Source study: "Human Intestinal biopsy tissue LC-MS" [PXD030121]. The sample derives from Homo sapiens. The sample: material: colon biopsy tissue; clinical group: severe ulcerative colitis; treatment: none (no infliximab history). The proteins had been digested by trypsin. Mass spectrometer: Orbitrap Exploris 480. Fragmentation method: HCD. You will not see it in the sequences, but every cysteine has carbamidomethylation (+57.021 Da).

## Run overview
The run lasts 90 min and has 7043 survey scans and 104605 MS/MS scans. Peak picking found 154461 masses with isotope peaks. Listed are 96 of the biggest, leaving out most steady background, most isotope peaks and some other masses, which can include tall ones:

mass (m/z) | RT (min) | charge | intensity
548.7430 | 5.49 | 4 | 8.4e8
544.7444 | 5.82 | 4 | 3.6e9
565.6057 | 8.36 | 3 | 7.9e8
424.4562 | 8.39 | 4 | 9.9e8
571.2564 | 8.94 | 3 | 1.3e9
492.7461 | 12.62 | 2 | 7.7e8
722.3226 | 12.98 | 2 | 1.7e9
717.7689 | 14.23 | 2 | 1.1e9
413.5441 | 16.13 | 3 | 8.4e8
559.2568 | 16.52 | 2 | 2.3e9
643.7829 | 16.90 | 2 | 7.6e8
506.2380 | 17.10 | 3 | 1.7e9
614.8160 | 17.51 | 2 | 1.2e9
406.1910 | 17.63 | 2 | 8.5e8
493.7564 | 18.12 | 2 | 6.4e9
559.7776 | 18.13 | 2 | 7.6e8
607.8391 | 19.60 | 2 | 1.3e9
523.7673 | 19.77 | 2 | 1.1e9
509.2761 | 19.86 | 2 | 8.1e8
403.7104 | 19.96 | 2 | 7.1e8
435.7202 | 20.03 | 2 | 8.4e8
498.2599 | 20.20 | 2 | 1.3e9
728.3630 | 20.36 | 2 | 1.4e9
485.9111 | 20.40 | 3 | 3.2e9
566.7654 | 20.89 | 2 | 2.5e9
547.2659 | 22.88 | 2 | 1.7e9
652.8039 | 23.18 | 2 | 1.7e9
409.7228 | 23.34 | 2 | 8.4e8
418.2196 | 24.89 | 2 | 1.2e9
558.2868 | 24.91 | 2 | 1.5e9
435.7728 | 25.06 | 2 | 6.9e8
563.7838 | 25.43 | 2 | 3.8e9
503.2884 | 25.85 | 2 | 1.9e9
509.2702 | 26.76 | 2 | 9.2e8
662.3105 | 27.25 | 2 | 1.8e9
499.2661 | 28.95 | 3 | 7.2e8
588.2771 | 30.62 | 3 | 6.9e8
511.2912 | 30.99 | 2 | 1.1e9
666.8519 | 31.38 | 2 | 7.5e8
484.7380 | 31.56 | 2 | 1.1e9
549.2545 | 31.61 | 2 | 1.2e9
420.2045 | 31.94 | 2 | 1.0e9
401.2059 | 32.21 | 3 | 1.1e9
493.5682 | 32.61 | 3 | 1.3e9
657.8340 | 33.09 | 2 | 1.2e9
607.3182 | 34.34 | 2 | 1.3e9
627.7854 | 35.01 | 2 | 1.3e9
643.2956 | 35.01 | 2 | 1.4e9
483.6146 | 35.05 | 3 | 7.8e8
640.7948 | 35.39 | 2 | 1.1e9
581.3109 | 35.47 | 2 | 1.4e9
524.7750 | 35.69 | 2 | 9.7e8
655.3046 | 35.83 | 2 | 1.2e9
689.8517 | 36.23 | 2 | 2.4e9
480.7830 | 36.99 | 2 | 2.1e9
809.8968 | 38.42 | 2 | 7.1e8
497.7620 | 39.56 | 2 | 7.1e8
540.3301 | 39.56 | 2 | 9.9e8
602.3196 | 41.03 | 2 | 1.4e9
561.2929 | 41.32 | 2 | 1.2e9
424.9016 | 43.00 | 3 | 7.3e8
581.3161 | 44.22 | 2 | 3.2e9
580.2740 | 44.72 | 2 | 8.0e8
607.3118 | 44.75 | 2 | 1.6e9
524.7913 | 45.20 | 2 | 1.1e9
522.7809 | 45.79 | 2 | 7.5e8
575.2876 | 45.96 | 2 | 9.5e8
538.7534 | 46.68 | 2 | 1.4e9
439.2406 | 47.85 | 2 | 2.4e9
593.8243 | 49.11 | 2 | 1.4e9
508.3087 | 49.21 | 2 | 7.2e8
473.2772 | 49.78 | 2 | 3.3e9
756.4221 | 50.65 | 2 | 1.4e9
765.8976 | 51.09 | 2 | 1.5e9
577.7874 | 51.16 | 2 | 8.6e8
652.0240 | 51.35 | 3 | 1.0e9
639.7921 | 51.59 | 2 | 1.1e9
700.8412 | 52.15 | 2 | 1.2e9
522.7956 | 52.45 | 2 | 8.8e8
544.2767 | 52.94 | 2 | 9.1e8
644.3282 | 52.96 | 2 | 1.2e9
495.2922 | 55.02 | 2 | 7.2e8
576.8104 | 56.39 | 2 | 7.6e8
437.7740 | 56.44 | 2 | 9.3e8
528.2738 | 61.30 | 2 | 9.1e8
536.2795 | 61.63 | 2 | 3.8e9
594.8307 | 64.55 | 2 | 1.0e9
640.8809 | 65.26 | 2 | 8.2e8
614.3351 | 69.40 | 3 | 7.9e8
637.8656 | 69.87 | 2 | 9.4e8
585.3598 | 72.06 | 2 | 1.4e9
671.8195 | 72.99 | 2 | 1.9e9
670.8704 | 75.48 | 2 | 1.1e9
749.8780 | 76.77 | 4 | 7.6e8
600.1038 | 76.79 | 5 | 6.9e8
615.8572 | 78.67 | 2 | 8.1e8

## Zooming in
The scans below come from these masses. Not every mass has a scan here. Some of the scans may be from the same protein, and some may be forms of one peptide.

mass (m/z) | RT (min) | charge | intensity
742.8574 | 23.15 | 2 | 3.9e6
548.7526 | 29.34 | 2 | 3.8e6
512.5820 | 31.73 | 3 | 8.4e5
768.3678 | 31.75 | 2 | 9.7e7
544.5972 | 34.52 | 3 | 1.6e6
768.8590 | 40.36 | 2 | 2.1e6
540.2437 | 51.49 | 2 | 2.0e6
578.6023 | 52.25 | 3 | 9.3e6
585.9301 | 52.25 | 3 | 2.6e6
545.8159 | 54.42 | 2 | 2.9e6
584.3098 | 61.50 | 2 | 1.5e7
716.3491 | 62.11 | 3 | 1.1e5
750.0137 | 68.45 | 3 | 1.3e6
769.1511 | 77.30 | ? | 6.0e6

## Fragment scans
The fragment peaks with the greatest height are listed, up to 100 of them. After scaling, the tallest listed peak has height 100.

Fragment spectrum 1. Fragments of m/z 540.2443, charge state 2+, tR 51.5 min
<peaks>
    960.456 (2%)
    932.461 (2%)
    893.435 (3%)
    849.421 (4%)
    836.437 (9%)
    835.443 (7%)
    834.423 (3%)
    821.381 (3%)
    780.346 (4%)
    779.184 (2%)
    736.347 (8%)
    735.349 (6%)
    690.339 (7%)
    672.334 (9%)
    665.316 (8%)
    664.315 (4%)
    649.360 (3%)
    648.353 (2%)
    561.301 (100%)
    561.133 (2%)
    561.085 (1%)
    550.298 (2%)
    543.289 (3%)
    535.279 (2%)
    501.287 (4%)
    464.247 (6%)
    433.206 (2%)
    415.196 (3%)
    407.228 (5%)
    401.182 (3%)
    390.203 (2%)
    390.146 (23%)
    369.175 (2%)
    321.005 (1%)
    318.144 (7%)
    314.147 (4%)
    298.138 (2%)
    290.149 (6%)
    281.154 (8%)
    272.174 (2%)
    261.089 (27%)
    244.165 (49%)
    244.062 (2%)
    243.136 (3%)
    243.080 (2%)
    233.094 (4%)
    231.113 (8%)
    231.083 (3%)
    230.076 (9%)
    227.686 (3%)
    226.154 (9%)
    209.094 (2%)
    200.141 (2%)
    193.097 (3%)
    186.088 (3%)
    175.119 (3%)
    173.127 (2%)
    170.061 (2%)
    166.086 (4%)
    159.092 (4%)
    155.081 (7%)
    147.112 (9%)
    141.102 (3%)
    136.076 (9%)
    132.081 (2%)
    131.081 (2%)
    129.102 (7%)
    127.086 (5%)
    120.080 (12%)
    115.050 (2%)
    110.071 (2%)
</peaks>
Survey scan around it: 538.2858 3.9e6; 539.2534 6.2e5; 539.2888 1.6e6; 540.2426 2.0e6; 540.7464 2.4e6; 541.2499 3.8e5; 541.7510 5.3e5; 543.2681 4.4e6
Candidates, best first:
- [-17.0265]-QFMEPGYPK 0.99
Protein: Neutrophil collagenase (MMP8, P22894)
Peak labels:
120.080  imm. F
127.086  int. PG-CO
129.102  y1-H2O
136.076  imm. Y
147.112  y1
155.081  int. PG
226.154  y2-H2O
231.113  a2
233.094  int. ME-CO
243.080  int. ME-H2O
244.165  y2
261.089  int. ME
281.154  y5 2+
318.144  int. PGY
390.146  b3
390.203  y3-NH3
407.228  y3
415.196  int. PGYP
464.247  y4
561.301  y5
672.334  y6-H2O
690.339  y6
821.381  y7

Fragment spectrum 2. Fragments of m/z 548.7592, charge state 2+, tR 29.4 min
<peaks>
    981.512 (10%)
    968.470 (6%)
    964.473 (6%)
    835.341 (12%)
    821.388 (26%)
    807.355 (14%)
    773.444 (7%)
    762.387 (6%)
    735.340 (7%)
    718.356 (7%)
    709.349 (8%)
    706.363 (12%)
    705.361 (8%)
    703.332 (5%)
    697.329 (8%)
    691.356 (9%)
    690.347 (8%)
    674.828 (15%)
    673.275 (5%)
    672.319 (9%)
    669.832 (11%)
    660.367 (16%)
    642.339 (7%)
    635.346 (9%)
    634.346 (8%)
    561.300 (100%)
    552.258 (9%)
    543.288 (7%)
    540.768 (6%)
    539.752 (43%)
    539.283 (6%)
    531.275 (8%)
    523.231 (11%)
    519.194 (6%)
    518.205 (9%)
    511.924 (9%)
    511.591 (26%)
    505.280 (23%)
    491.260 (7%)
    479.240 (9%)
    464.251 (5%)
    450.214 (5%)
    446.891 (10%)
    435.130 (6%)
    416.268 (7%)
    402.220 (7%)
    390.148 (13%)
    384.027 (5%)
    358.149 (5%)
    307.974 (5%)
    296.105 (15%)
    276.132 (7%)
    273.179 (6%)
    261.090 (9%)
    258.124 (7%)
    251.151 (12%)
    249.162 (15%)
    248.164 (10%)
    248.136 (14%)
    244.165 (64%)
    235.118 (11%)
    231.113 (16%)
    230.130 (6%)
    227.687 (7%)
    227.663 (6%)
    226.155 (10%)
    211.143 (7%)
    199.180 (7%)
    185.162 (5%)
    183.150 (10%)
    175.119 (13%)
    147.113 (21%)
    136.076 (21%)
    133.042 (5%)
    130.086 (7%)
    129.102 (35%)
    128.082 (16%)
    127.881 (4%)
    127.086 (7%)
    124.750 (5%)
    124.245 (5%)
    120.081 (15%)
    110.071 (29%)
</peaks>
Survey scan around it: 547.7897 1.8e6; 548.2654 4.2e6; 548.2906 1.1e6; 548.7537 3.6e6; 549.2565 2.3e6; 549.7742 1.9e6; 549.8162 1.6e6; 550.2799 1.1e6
Against scan 1, the neutral mass is about 17.03 Da heavier. The peaks in common include that scan's y1, y2, y4, y5, y6 and y7.
Candidates, best first:
- QFMEPGYPK 0.99
Protein: Neutrophil collagenase (MMP8, P22894)
Peak labels:
120.081  imm. F
129.102  y1-H2O
130.086  y1-NH3
136.076  imm. Y
147.113  y1
226.155  y2-H2O
244.165  y2
248.136  a2
258.124  b2-H2O
276.132  b2
390.148  b3-NH3
464.251  y4
518.205  b4-H2O
519.194  b4-NH3
539.752  p-H2O 2+
561.300  y5
690.347  y6
821.388  y7
835.341  b7-H2O

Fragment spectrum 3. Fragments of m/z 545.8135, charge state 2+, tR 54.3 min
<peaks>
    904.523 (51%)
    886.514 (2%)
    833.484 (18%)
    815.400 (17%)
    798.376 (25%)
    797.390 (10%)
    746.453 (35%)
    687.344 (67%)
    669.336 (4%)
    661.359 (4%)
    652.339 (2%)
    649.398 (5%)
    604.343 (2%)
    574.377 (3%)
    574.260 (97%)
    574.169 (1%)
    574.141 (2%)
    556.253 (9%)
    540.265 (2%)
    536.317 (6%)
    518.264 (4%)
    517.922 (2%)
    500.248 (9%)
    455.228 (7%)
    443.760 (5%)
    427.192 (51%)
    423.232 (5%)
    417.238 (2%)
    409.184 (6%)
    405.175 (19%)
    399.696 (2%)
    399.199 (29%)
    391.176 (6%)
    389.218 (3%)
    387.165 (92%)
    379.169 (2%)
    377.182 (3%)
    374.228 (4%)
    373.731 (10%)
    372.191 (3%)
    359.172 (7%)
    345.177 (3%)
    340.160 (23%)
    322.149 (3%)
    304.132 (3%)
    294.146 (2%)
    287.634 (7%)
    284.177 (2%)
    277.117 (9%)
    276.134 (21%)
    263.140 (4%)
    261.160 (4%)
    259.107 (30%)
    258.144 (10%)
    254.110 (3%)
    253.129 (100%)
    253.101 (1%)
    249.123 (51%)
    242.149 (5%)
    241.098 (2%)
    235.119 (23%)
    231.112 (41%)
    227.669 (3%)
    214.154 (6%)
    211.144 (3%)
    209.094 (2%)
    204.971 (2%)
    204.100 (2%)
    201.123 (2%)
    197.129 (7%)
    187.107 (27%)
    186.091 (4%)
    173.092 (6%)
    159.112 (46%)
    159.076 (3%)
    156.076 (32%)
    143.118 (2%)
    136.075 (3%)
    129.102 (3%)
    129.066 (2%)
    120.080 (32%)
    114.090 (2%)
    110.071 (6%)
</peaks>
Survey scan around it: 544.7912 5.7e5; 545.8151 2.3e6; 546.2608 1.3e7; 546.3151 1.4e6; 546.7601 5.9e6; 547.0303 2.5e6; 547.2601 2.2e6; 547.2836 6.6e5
Candidates, best first:
- SVASPLIFTR 0.99
Protein: Neutrophil collagenase (MMP8, P22894)
Peak labels:
120.080  imm. F
159.112  a2
187.107  b2
258.144  b3
345.177  b4
373.731  y6 2+
423.232  y3
443.760  y8-H2O 2+
536.317  y4
649.398  y5
746.453  y6
833.484  y7
886.514  y8-H2O
904.523  y8

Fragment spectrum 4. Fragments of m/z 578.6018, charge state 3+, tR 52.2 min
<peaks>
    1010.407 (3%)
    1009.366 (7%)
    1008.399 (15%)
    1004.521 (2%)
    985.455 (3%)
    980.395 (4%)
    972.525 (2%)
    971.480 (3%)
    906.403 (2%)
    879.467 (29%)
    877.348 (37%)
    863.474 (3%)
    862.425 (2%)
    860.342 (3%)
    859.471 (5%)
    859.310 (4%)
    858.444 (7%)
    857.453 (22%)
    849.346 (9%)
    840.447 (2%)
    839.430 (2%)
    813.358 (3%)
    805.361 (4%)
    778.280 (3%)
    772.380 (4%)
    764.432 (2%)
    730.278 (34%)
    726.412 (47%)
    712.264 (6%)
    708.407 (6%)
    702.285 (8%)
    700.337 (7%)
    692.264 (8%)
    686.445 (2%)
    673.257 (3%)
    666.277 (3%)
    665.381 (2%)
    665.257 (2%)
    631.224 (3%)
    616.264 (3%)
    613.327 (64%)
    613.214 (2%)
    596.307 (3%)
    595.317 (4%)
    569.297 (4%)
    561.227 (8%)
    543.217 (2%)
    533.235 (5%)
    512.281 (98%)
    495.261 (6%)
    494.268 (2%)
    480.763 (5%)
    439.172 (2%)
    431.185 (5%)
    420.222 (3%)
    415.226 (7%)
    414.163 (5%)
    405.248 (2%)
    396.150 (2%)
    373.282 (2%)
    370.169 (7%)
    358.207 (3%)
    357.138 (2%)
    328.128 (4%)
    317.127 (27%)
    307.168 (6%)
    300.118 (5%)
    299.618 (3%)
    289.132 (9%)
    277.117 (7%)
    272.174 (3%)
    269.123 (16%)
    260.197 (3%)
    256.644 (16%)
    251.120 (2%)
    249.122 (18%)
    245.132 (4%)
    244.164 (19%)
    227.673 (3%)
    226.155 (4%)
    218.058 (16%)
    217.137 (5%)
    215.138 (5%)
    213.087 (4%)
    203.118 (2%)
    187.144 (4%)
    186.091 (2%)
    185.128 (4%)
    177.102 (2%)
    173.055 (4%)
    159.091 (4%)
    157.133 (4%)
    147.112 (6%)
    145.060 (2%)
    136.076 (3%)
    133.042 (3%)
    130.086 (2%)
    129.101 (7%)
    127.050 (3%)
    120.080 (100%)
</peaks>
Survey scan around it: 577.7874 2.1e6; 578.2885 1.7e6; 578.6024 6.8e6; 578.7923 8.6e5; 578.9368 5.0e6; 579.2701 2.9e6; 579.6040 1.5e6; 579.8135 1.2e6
Candidates, best first:
- CGVPDSGGFMLTPGNPK 0.99
Protein: Neutrophil collagenase (MMP8, P22894)
Peak labels:
120.080  imm. F
127.050  int. SG-H2O
129.101  y1-H2O
130.086  y1-NH3
133.042  a1
145.060  int. SG
147.112  y1
187.144  int. LT-CO
213.087  int. PD
215.138  int. LT
217.137  int. ML-CO
218.058  b2
226.155  y2-H2O
244.164  y2
245.132  int. ML
256.644  y5 2+
269.123  int. PGN
289.132  a3
300.118  int. PDS
307.168  y6 2+
317.127  b3
357.138  int. PDSG
358.207  y3
370.169  int. TPGN
414.163  int. PDSGG
415.226  y4
420.222  y8-H2O 2+
512.281  y5
561.227  int. PDSGGF
595.317  y6-H2O
596.307  y6-NH3
613.327  y6
673.257  b7
700.337  y14-H2O 2+
702.285  a8
708.407  y7-H2O
712.264  b8-H2O
726.412  y7
730.278  b8
849.346  a9
857.453  y8
877.348  b9
1004.521  y9

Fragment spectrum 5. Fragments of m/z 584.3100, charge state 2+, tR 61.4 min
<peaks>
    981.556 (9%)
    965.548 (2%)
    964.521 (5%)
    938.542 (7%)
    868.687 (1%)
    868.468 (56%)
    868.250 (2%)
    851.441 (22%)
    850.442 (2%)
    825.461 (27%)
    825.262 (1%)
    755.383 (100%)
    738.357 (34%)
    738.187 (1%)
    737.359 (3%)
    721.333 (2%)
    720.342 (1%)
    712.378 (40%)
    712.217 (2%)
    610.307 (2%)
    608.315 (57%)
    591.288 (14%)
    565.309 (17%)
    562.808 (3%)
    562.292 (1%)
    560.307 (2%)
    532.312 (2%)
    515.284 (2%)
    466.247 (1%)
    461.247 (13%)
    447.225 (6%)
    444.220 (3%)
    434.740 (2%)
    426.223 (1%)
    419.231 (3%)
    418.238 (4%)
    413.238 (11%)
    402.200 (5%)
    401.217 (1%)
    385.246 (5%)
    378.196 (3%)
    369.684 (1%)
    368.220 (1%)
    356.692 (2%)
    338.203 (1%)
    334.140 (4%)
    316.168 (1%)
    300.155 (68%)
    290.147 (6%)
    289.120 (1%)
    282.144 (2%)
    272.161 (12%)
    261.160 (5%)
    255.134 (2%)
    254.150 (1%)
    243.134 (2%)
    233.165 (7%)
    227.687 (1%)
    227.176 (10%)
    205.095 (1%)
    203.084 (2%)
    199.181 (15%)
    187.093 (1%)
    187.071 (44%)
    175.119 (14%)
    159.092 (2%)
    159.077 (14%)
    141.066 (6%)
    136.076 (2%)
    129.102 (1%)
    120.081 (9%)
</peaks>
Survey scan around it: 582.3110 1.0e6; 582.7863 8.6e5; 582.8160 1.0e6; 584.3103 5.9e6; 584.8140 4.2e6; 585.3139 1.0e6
Candidates, best first:
- GEILFFK[+43.0058]DR 0.90
Protein: Neutrophil collagenase (MMP8, P22894)
Peak labels:
120.081  imm. F
159.077  a2
175.119  y1
187.071  b2
199.181  int. IL-CO
227.176  int. IL
233.165  int. LF-CO
243.134  int. EI
261.160  int. LF
272.161  a3
282.144  b3-H2O
290.147  y2
300.155  b3
369.684  y5-NH3 2+
378.196  y5 2+
385.246  a4
413.238  b4
426.223  y6-NH3 2+
434.740  y6 2+
444.220  y3-NH3
461.247  y3
466.247  int. FFK[+43.0058]
532.312  a5
560.307  b5
591.288  y4-NH3
608.315  y4
738.357  y5-NH3
755.383  y5
851.441  y6-NH3
868.468  y6
964.521  y7-NH3
981.556  y7

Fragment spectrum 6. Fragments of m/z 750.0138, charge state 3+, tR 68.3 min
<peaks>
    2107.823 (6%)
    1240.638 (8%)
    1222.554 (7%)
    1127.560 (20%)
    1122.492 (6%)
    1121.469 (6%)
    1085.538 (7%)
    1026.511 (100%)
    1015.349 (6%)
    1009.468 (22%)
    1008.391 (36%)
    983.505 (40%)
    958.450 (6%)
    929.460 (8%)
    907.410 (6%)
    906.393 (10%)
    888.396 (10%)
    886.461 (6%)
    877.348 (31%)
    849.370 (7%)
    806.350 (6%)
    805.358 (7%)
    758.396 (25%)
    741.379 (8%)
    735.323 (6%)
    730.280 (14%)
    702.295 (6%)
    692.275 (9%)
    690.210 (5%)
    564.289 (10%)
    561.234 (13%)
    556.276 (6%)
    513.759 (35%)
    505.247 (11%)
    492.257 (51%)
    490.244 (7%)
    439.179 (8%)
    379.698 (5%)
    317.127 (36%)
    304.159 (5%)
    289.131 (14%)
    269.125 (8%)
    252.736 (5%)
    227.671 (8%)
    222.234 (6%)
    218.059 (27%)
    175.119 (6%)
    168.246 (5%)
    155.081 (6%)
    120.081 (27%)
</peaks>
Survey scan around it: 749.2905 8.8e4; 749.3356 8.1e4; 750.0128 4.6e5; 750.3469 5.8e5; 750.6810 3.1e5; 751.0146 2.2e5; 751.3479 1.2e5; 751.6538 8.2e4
Compared with scan 4, this peptide measures about 514.24 Da heavier. The peaks in common include that scan's b2, b3, b8 and b9. Shifted by that mass, divided by the ion's charge: that scan's y2 to 758.396 (y5 here), y4 to 929.460 (y7 here), y5 to 1026.511 (y8 here), y5 2+ to 513.759 (y8 2+ here), y6 to 1127.560 (y9 here).
Candidates, best first:
- CGVPDSGGFMLTPGNPK[+43.0058]WER 0.90
Protein: Neutrophil collagenase (MMP8, P22894)
Peak labels:
120.081  imm. F
155.081  int. PG
175.119  y1
218.059  b2
269.125  int. PGN
289.131  a3
304.159  y2
317.127  b3
379.698  y5 2+
490.244  y3
505.247  y8-NH3 2+
513.759  y8 2+
564.289  y9 2+
730.280  b8
741.379  y5-NH3
758.396  y5
877.348  b9
929.460  y7
1008.391  b10
1009.468  y8-NH3
1026.511  y8
1121.469  b11
1127.560  y9
1240.638  y10

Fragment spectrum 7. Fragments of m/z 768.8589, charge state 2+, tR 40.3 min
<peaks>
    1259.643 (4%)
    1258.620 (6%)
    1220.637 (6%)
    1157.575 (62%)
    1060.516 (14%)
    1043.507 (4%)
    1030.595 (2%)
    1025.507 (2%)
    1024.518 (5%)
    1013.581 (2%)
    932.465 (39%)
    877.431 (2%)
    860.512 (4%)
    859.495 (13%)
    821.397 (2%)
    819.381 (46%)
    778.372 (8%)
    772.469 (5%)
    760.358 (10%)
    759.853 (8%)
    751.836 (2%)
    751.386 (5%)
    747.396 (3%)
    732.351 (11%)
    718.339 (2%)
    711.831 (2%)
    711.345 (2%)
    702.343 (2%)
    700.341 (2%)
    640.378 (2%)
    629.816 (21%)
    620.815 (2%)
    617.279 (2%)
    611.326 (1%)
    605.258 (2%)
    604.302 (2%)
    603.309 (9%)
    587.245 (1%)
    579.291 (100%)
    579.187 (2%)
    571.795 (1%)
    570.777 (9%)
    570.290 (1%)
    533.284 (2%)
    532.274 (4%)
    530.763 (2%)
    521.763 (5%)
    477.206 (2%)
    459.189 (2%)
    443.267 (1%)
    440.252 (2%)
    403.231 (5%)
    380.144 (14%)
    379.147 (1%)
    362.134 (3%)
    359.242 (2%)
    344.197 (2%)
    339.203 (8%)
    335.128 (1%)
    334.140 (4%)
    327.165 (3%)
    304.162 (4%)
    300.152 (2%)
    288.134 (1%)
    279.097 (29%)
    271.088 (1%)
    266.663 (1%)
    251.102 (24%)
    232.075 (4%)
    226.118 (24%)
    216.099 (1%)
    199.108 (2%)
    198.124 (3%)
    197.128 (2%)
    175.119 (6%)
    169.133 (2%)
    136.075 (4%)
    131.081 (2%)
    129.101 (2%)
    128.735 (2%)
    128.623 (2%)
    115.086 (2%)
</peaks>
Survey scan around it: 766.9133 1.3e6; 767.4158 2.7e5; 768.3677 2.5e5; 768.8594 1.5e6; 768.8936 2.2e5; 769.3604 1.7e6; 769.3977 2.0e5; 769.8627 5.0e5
Candidates, best first:
- N[+0.9840]YTPQLSEAEVER 0.99
Protein: Neutrophil collagenase (MMP8, P22894)
Peak labels:
136.075  imm. Y
175.119  y1
198.124  int. PQ-CO
199.108  int. TP
226.118  int. PQ
251.102  a2
279.097  b2
304.162  y2
327.165  int. TPQ
339.203  int. PQL
362.134  b3-H2O
380.144  b3
403.231  y3
440.252  int. TPQL
459.189  b4-H2O
521.763  y9-H2O 2+
530.763  y9 2+
532.274  y4
570.290  y10-H2O 2+
570.777  y10-NH3 2+
579.291  y10 2+
587.245  b5-H2O
603.309  y5
605.258  b5
620.815  y11-H2O 2+
629.816  y11 2+
702.343  y12-H2O 2+
711.345  y12 2+
718.339  b6
732.351  y6
759.853  p-H2O 2+
760.358  p-NH3 2+
819.381  y7
932.465  y8
1043.507  y9-NH3
1060.516  y9
1157.575  y10
1258.620  y11

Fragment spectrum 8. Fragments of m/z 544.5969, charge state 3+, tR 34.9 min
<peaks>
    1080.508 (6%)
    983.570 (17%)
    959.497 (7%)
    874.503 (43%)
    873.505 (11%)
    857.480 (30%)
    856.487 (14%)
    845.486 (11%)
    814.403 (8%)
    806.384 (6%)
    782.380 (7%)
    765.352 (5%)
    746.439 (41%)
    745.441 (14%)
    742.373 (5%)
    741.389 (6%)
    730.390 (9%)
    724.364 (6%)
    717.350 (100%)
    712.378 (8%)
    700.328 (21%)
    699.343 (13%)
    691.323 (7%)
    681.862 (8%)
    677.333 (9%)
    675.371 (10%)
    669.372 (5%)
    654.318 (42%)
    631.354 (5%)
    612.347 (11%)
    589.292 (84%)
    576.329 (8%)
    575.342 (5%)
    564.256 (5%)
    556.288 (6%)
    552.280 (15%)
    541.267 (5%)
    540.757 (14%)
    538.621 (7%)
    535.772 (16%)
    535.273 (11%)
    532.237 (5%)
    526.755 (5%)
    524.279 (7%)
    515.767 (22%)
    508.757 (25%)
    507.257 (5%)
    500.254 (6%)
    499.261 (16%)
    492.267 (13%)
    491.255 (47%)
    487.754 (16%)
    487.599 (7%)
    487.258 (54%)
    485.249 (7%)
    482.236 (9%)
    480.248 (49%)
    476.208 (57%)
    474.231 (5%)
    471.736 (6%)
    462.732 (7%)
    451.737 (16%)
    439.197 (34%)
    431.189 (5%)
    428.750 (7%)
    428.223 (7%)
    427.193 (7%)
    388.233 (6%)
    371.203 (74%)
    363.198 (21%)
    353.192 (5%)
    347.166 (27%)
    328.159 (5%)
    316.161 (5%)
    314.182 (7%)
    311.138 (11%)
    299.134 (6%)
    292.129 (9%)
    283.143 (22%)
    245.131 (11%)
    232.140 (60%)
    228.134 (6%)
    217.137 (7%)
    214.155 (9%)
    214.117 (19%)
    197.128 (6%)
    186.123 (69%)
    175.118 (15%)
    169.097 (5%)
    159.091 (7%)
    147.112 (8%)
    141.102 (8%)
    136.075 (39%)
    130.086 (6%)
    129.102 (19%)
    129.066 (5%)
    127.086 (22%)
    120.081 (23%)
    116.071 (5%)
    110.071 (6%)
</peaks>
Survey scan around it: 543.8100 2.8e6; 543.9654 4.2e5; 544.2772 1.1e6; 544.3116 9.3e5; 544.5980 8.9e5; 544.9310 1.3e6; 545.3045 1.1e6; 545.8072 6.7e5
Candidates, best first:
- FYQLPSNQYQSTR 0.99
Protein: Neutrophil collagenase (MMP8, P22894)
Peak labels:
120.081  imm. F
136.075  imm. Y
175.118  y1
283.143  a2
311.138  b2
363.198  y3
439.197  b3
474.231  y4-NH3
491.255  y4
532.237  y9-NH3 2+
540.757  y9 2+
552.280  b4
654.318  y5
765.352  y6-NH3
782.380  y6
1080.508  y9

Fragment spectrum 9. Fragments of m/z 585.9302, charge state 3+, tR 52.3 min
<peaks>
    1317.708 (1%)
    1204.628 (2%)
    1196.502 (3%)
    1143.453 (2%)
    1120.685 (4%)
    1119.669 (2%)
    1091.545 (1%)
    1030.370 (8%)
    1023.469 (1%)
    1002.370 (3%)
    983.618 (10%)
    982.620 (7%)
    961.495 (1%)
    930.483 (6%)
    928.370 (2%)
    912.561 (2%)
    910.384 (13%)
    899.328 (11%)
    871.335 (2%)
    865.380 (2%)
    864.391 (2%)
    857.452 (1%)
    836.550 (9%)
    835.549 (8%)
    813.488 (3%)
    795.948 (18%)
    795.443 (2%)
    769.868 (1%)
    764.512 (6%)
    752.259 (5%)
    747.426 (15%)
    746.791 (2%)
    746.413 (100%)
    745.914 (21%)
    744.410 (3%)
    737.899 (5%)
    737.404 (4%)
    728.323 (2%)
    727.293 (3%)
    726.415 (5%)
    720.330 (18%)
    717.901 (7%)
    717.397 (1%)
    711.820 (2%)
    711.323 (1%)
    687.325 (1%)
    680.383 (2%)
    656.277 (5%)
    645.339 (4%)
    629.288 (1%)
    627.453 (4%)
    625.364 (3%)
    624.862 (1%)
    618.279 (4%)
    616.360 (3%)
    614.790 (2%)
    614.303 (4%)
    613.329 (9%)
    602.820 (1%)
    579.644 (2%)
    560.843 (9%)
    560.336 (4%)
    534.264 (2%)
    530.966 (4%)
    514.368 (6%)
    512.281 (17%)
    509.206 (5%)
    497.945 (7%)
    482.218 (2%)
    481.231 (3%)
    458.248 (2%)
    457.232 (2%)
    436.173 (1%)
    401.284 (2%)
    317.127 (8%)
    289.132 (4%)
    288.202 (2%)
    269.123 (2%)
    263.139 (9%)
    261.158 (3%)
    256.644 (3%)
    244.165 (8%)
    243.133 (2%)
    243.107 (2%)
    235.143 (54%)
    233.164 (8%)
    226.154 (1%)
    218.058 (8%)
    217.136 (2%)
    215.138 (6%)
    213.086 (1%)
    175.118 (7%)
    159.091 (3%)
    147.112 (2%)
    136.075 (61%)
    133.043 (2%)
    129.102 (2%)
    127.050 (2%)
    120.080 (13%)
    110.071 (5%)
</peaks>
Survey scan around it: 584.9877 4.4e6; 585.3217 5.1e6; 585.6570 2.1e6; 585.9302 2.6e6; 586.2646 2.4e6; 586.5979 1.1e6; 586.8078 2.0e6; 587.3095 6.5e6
Against scan 4, the neutral mass is about 21.99 Da heavier. Shared peaks include scan 4's b3, y1, y2, y5, y5 2+, y6, y7 and y8. Moved by the same mass: scan 4's b8 to 752.259, b9 to 899.328.
Candidates, best first:
- CGVPDSGGFMLTPGNPK with a sodium ion in place of a proton (+21.982 Da) (unlocalised) 0.90
Protein: Neutrophil collagenase (MMP8, P22894)
Peak labels:
120.080  imm. F
129.102  y1-H2O
133.043  a1
147.112  y1
218.058  b2
226.154  y2-H2O
244.165  y2
256.644  y5 2+
289.132  a3
317.127  b3
512.281  y5
613.329  y6
711.323  y14-H2O 2+
711.820  y14-NH3 2+
720.330  y14 2+
726.415  y7
752.259  b8
769.868  y15 2+
857.452  y8
871.335  a9
899.328  b9
1002.370  a10
1030.370  b10
1143.453  b11

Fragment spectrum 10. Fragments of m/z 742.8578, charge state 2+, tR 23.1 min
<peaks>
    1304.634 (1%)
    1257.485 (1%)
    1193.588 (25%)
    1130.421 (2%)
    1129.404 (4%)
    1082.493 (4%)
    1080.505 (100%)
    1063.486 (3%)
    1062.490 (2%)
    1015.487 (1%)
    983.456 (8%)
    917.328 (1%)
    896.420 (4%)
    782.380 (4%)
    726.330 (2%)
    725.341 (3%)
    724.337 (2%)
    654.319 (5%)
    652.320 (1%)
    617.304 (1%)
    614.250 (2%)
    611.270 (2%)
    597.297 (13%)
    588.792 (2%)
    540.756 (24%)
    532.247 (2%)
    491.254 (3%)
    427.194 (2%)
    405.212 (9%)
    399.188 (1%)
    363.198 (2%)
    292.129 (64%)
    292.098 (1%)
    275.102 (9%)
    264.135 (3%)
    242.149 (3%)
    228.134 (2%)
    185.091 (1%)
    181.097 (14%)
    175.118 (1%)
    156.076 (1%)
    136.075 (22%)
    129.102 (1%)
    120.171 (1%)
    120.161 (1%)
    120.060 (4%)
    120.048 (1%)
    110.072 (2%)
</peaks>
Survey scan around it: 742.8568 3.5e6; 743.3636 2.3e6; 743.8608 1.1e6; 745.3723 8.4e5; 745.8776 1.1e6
Against scan 8, this peptide measures about 147.07 Da lighter. The peaks in common include scan 8's y1, y3, y4, y5, y6, y9 and y9 2+. Shifted by that mass: scan 8's b3 to 292.129 (b2 here), b4 to 405.212 (b3 here).
Candidates, best first:
- YQLPSNQYQSTR 0.99
Protein: Neutrophil collagenase (MMP8, P22894)
Peak labels:
136.075  imm. Y
175.118  y1
185.091  int. PS
242.149  int. QL
264.135  a2
275.102  b2-NH3
292.129  b2
363.198  y3
405.212  b3
427.194  int. PSNQ
491.254  y4
532.247  y9-NH3 2+
540.756  y9 2+
597.297  y10 2+
652.320  y11-H2O 2+
654.319  y5
782.380  y6
896.420  y7
983.456  y8
1062.490  y9-H2O
1063.486  y9-NH3
1080.505  y9
1193.588  y10

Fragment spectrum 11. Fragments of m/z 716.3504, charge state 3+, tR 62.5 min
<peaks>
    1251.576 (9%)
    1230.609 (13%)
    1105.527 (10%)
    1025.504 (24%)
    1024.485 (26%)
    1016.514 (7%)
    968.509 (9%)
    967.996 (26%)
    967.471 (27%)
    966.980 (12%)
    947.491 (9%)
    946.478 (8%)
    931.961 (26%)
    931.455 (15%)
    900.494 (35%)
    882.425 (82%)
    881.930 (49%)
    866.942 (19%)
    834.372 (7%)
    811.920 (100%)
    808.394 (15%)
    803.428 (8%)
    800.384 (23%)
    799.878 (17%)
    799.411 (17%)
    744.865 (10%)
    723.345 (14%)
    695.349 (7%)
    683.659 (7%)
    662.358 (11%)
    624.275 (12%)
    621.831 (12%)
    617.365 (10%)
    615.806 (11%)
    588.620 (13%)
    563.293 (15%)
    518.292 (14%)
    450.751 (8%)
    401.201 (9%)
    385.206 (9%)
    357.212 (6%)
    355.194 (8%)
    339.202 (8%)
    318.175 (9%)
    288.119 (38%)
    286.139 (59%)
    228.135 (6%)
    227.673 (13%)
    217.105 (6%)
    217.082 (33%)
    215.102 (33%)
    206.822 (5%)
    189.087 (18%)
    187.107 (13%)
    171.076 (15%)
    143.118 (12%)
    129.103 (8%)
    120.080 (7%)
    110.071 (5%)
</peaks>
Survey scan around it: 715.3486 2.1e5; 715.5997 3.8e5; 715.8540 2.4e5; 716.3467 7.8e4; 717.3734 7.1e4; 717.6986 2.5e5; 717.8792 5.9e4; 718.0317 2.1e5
Candidates, best first:
- VDAVFQQEHFFHVFSGPR 0.99
Protein: Neutrophil collagenase (MMP8, P22894)
Peak labels:
110.071  imm. H
120.080  imm. F
187.107  a2
215.102  b2
286.139  b3
357.212  a4
385.206  b4
563.293  y5
615.806  y10 2+
662.358  y6
799.411  y7
799.878  y13-NH3 2+
800.384  y13-NH3 2+ isotope
808.394  y13 2+
881.930  y14 2+
882.425  y14 2+ isotope
931.455  y15 2+
931.961  y15 2+ isotope
946.478  y8
966.980  y16 2+
1024.485  y17 2+
1230.609  y10

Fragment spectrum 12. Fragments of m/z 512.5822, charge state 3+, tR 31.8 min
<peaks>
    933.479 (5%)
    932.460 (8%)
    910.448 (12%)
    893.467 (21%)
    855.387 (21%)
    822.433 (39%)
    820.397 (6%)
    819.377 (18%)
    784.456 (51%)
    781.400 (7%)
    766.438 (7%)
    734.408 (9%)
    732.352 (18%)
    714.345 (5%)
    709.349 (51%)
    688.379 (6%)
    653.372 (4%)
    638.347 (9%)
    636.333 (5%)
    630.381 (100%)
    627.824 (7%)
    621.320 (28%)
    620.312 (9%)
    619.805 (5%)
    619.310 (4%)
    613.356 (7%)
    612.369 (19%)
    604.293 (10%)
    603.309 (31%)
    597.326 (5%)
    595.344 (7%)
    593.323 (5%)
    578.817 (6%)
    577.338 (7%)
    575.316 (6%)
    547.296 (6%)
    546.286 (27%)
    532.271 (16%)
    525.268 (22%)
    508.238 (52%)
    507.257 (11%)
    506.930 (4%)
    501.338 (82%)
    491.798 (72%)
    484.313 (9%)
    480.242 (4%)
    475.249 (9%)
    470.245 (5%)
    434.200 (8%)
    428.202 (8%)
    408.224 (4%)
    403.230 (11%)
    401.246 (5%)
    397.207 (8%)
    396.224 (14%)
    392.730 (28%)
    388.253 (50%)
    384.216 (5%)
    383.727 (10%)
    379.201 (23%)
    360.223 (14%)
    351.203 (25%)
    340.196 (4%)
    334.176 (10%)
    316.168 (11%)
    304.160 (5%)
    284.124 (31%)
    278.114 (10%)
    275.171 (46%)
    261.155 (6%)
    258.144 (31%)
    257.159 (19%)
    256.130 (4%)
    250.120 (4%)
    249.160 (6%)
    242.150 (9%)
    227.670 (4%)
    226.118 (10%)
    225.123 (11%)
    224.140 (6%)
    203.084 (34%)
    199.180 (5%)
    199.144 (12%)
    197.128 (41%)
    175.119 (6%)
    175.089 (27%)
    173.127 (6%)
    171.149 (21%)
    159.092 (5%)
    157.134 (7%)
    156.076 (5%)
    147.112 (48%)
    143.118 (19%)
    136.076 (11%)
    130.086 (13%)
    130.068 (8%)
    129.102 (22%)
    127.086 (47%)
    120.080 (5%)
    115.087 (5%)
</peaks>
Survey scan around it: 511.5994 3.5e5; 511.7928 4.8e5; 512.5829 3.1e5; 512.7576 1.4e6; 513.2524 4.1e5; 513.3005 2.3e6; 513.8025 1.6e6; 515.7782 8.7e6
Relative to scan 7, this peptide measures about 0.98 Da lighter. Recurring here: scan 7's y1, y2, y3, y4, y5, y6, y7 and y8. Moved by the same mass: scan 7's b2 to 278.114.
Candidates, best first:
- NYTPQLSEAEVER 0.90
Protein: Neutrophil collagenase (MMP8, P22894)
Peak labels:
136.076  imm. Y
175.119  y1
250.120  a2
278.114  b2
304.160  y2
403.230  y3
532.271  y4
603.309  y5
714.345  y6-H2O
732.352  y6
819.377  y7
932.460  y8

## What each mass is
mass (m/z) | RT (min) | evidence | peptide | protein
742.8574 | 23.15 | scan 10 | YQLPSNQYQSTR | MMP8
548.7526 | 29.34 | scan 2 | QFMEPGYPK | MMP8
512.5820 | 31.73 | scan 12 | NYTPQLSEAEVER | MMP8
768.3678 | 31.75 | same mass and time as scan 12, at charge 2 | NYTPQLSEAEVER | MMP8
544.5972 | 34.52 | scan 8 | FYQLPSNQYQSTR | MMP8
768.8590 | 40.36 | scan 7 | N[+0.9840]YTPQLSEAEVER | MMP8
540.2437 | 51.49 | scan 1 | [-17.0265]-QFMEPGYPK | MMP8
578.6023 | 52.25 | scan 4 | CGVPDSGGFMLTPGNPK | MMP8
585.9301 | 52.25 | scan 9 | CGVPDSGGFMLTPGNPK with a sodium ion in place of a proton (+21.982 Da); the site is not settled | MMP8
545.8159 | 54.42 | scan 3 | SVASPLIFTR | MMP8
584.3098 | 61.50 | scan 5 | GEILFFK[+43.0058]DR | MMP8
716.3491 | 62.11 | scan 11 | VDAVFQQEHFFHVFSGPR | MMP8
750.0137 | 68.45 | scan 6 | CGVPDSGGFMLTPGNPK[+43.0058]WER | MMP8
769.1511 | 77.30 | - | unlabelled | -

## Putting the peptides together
- Scans 1, 2, 3, 4, 5, 6, 7, 8, 9, 10, 11 and 12: 9 peptides of Neutrophil collagenase (MMP8, P22894). These scans cover residues 40-52, 91-110, 119-131, 141-150, 293-301, 403-411 and 424-441 of its 467 residues.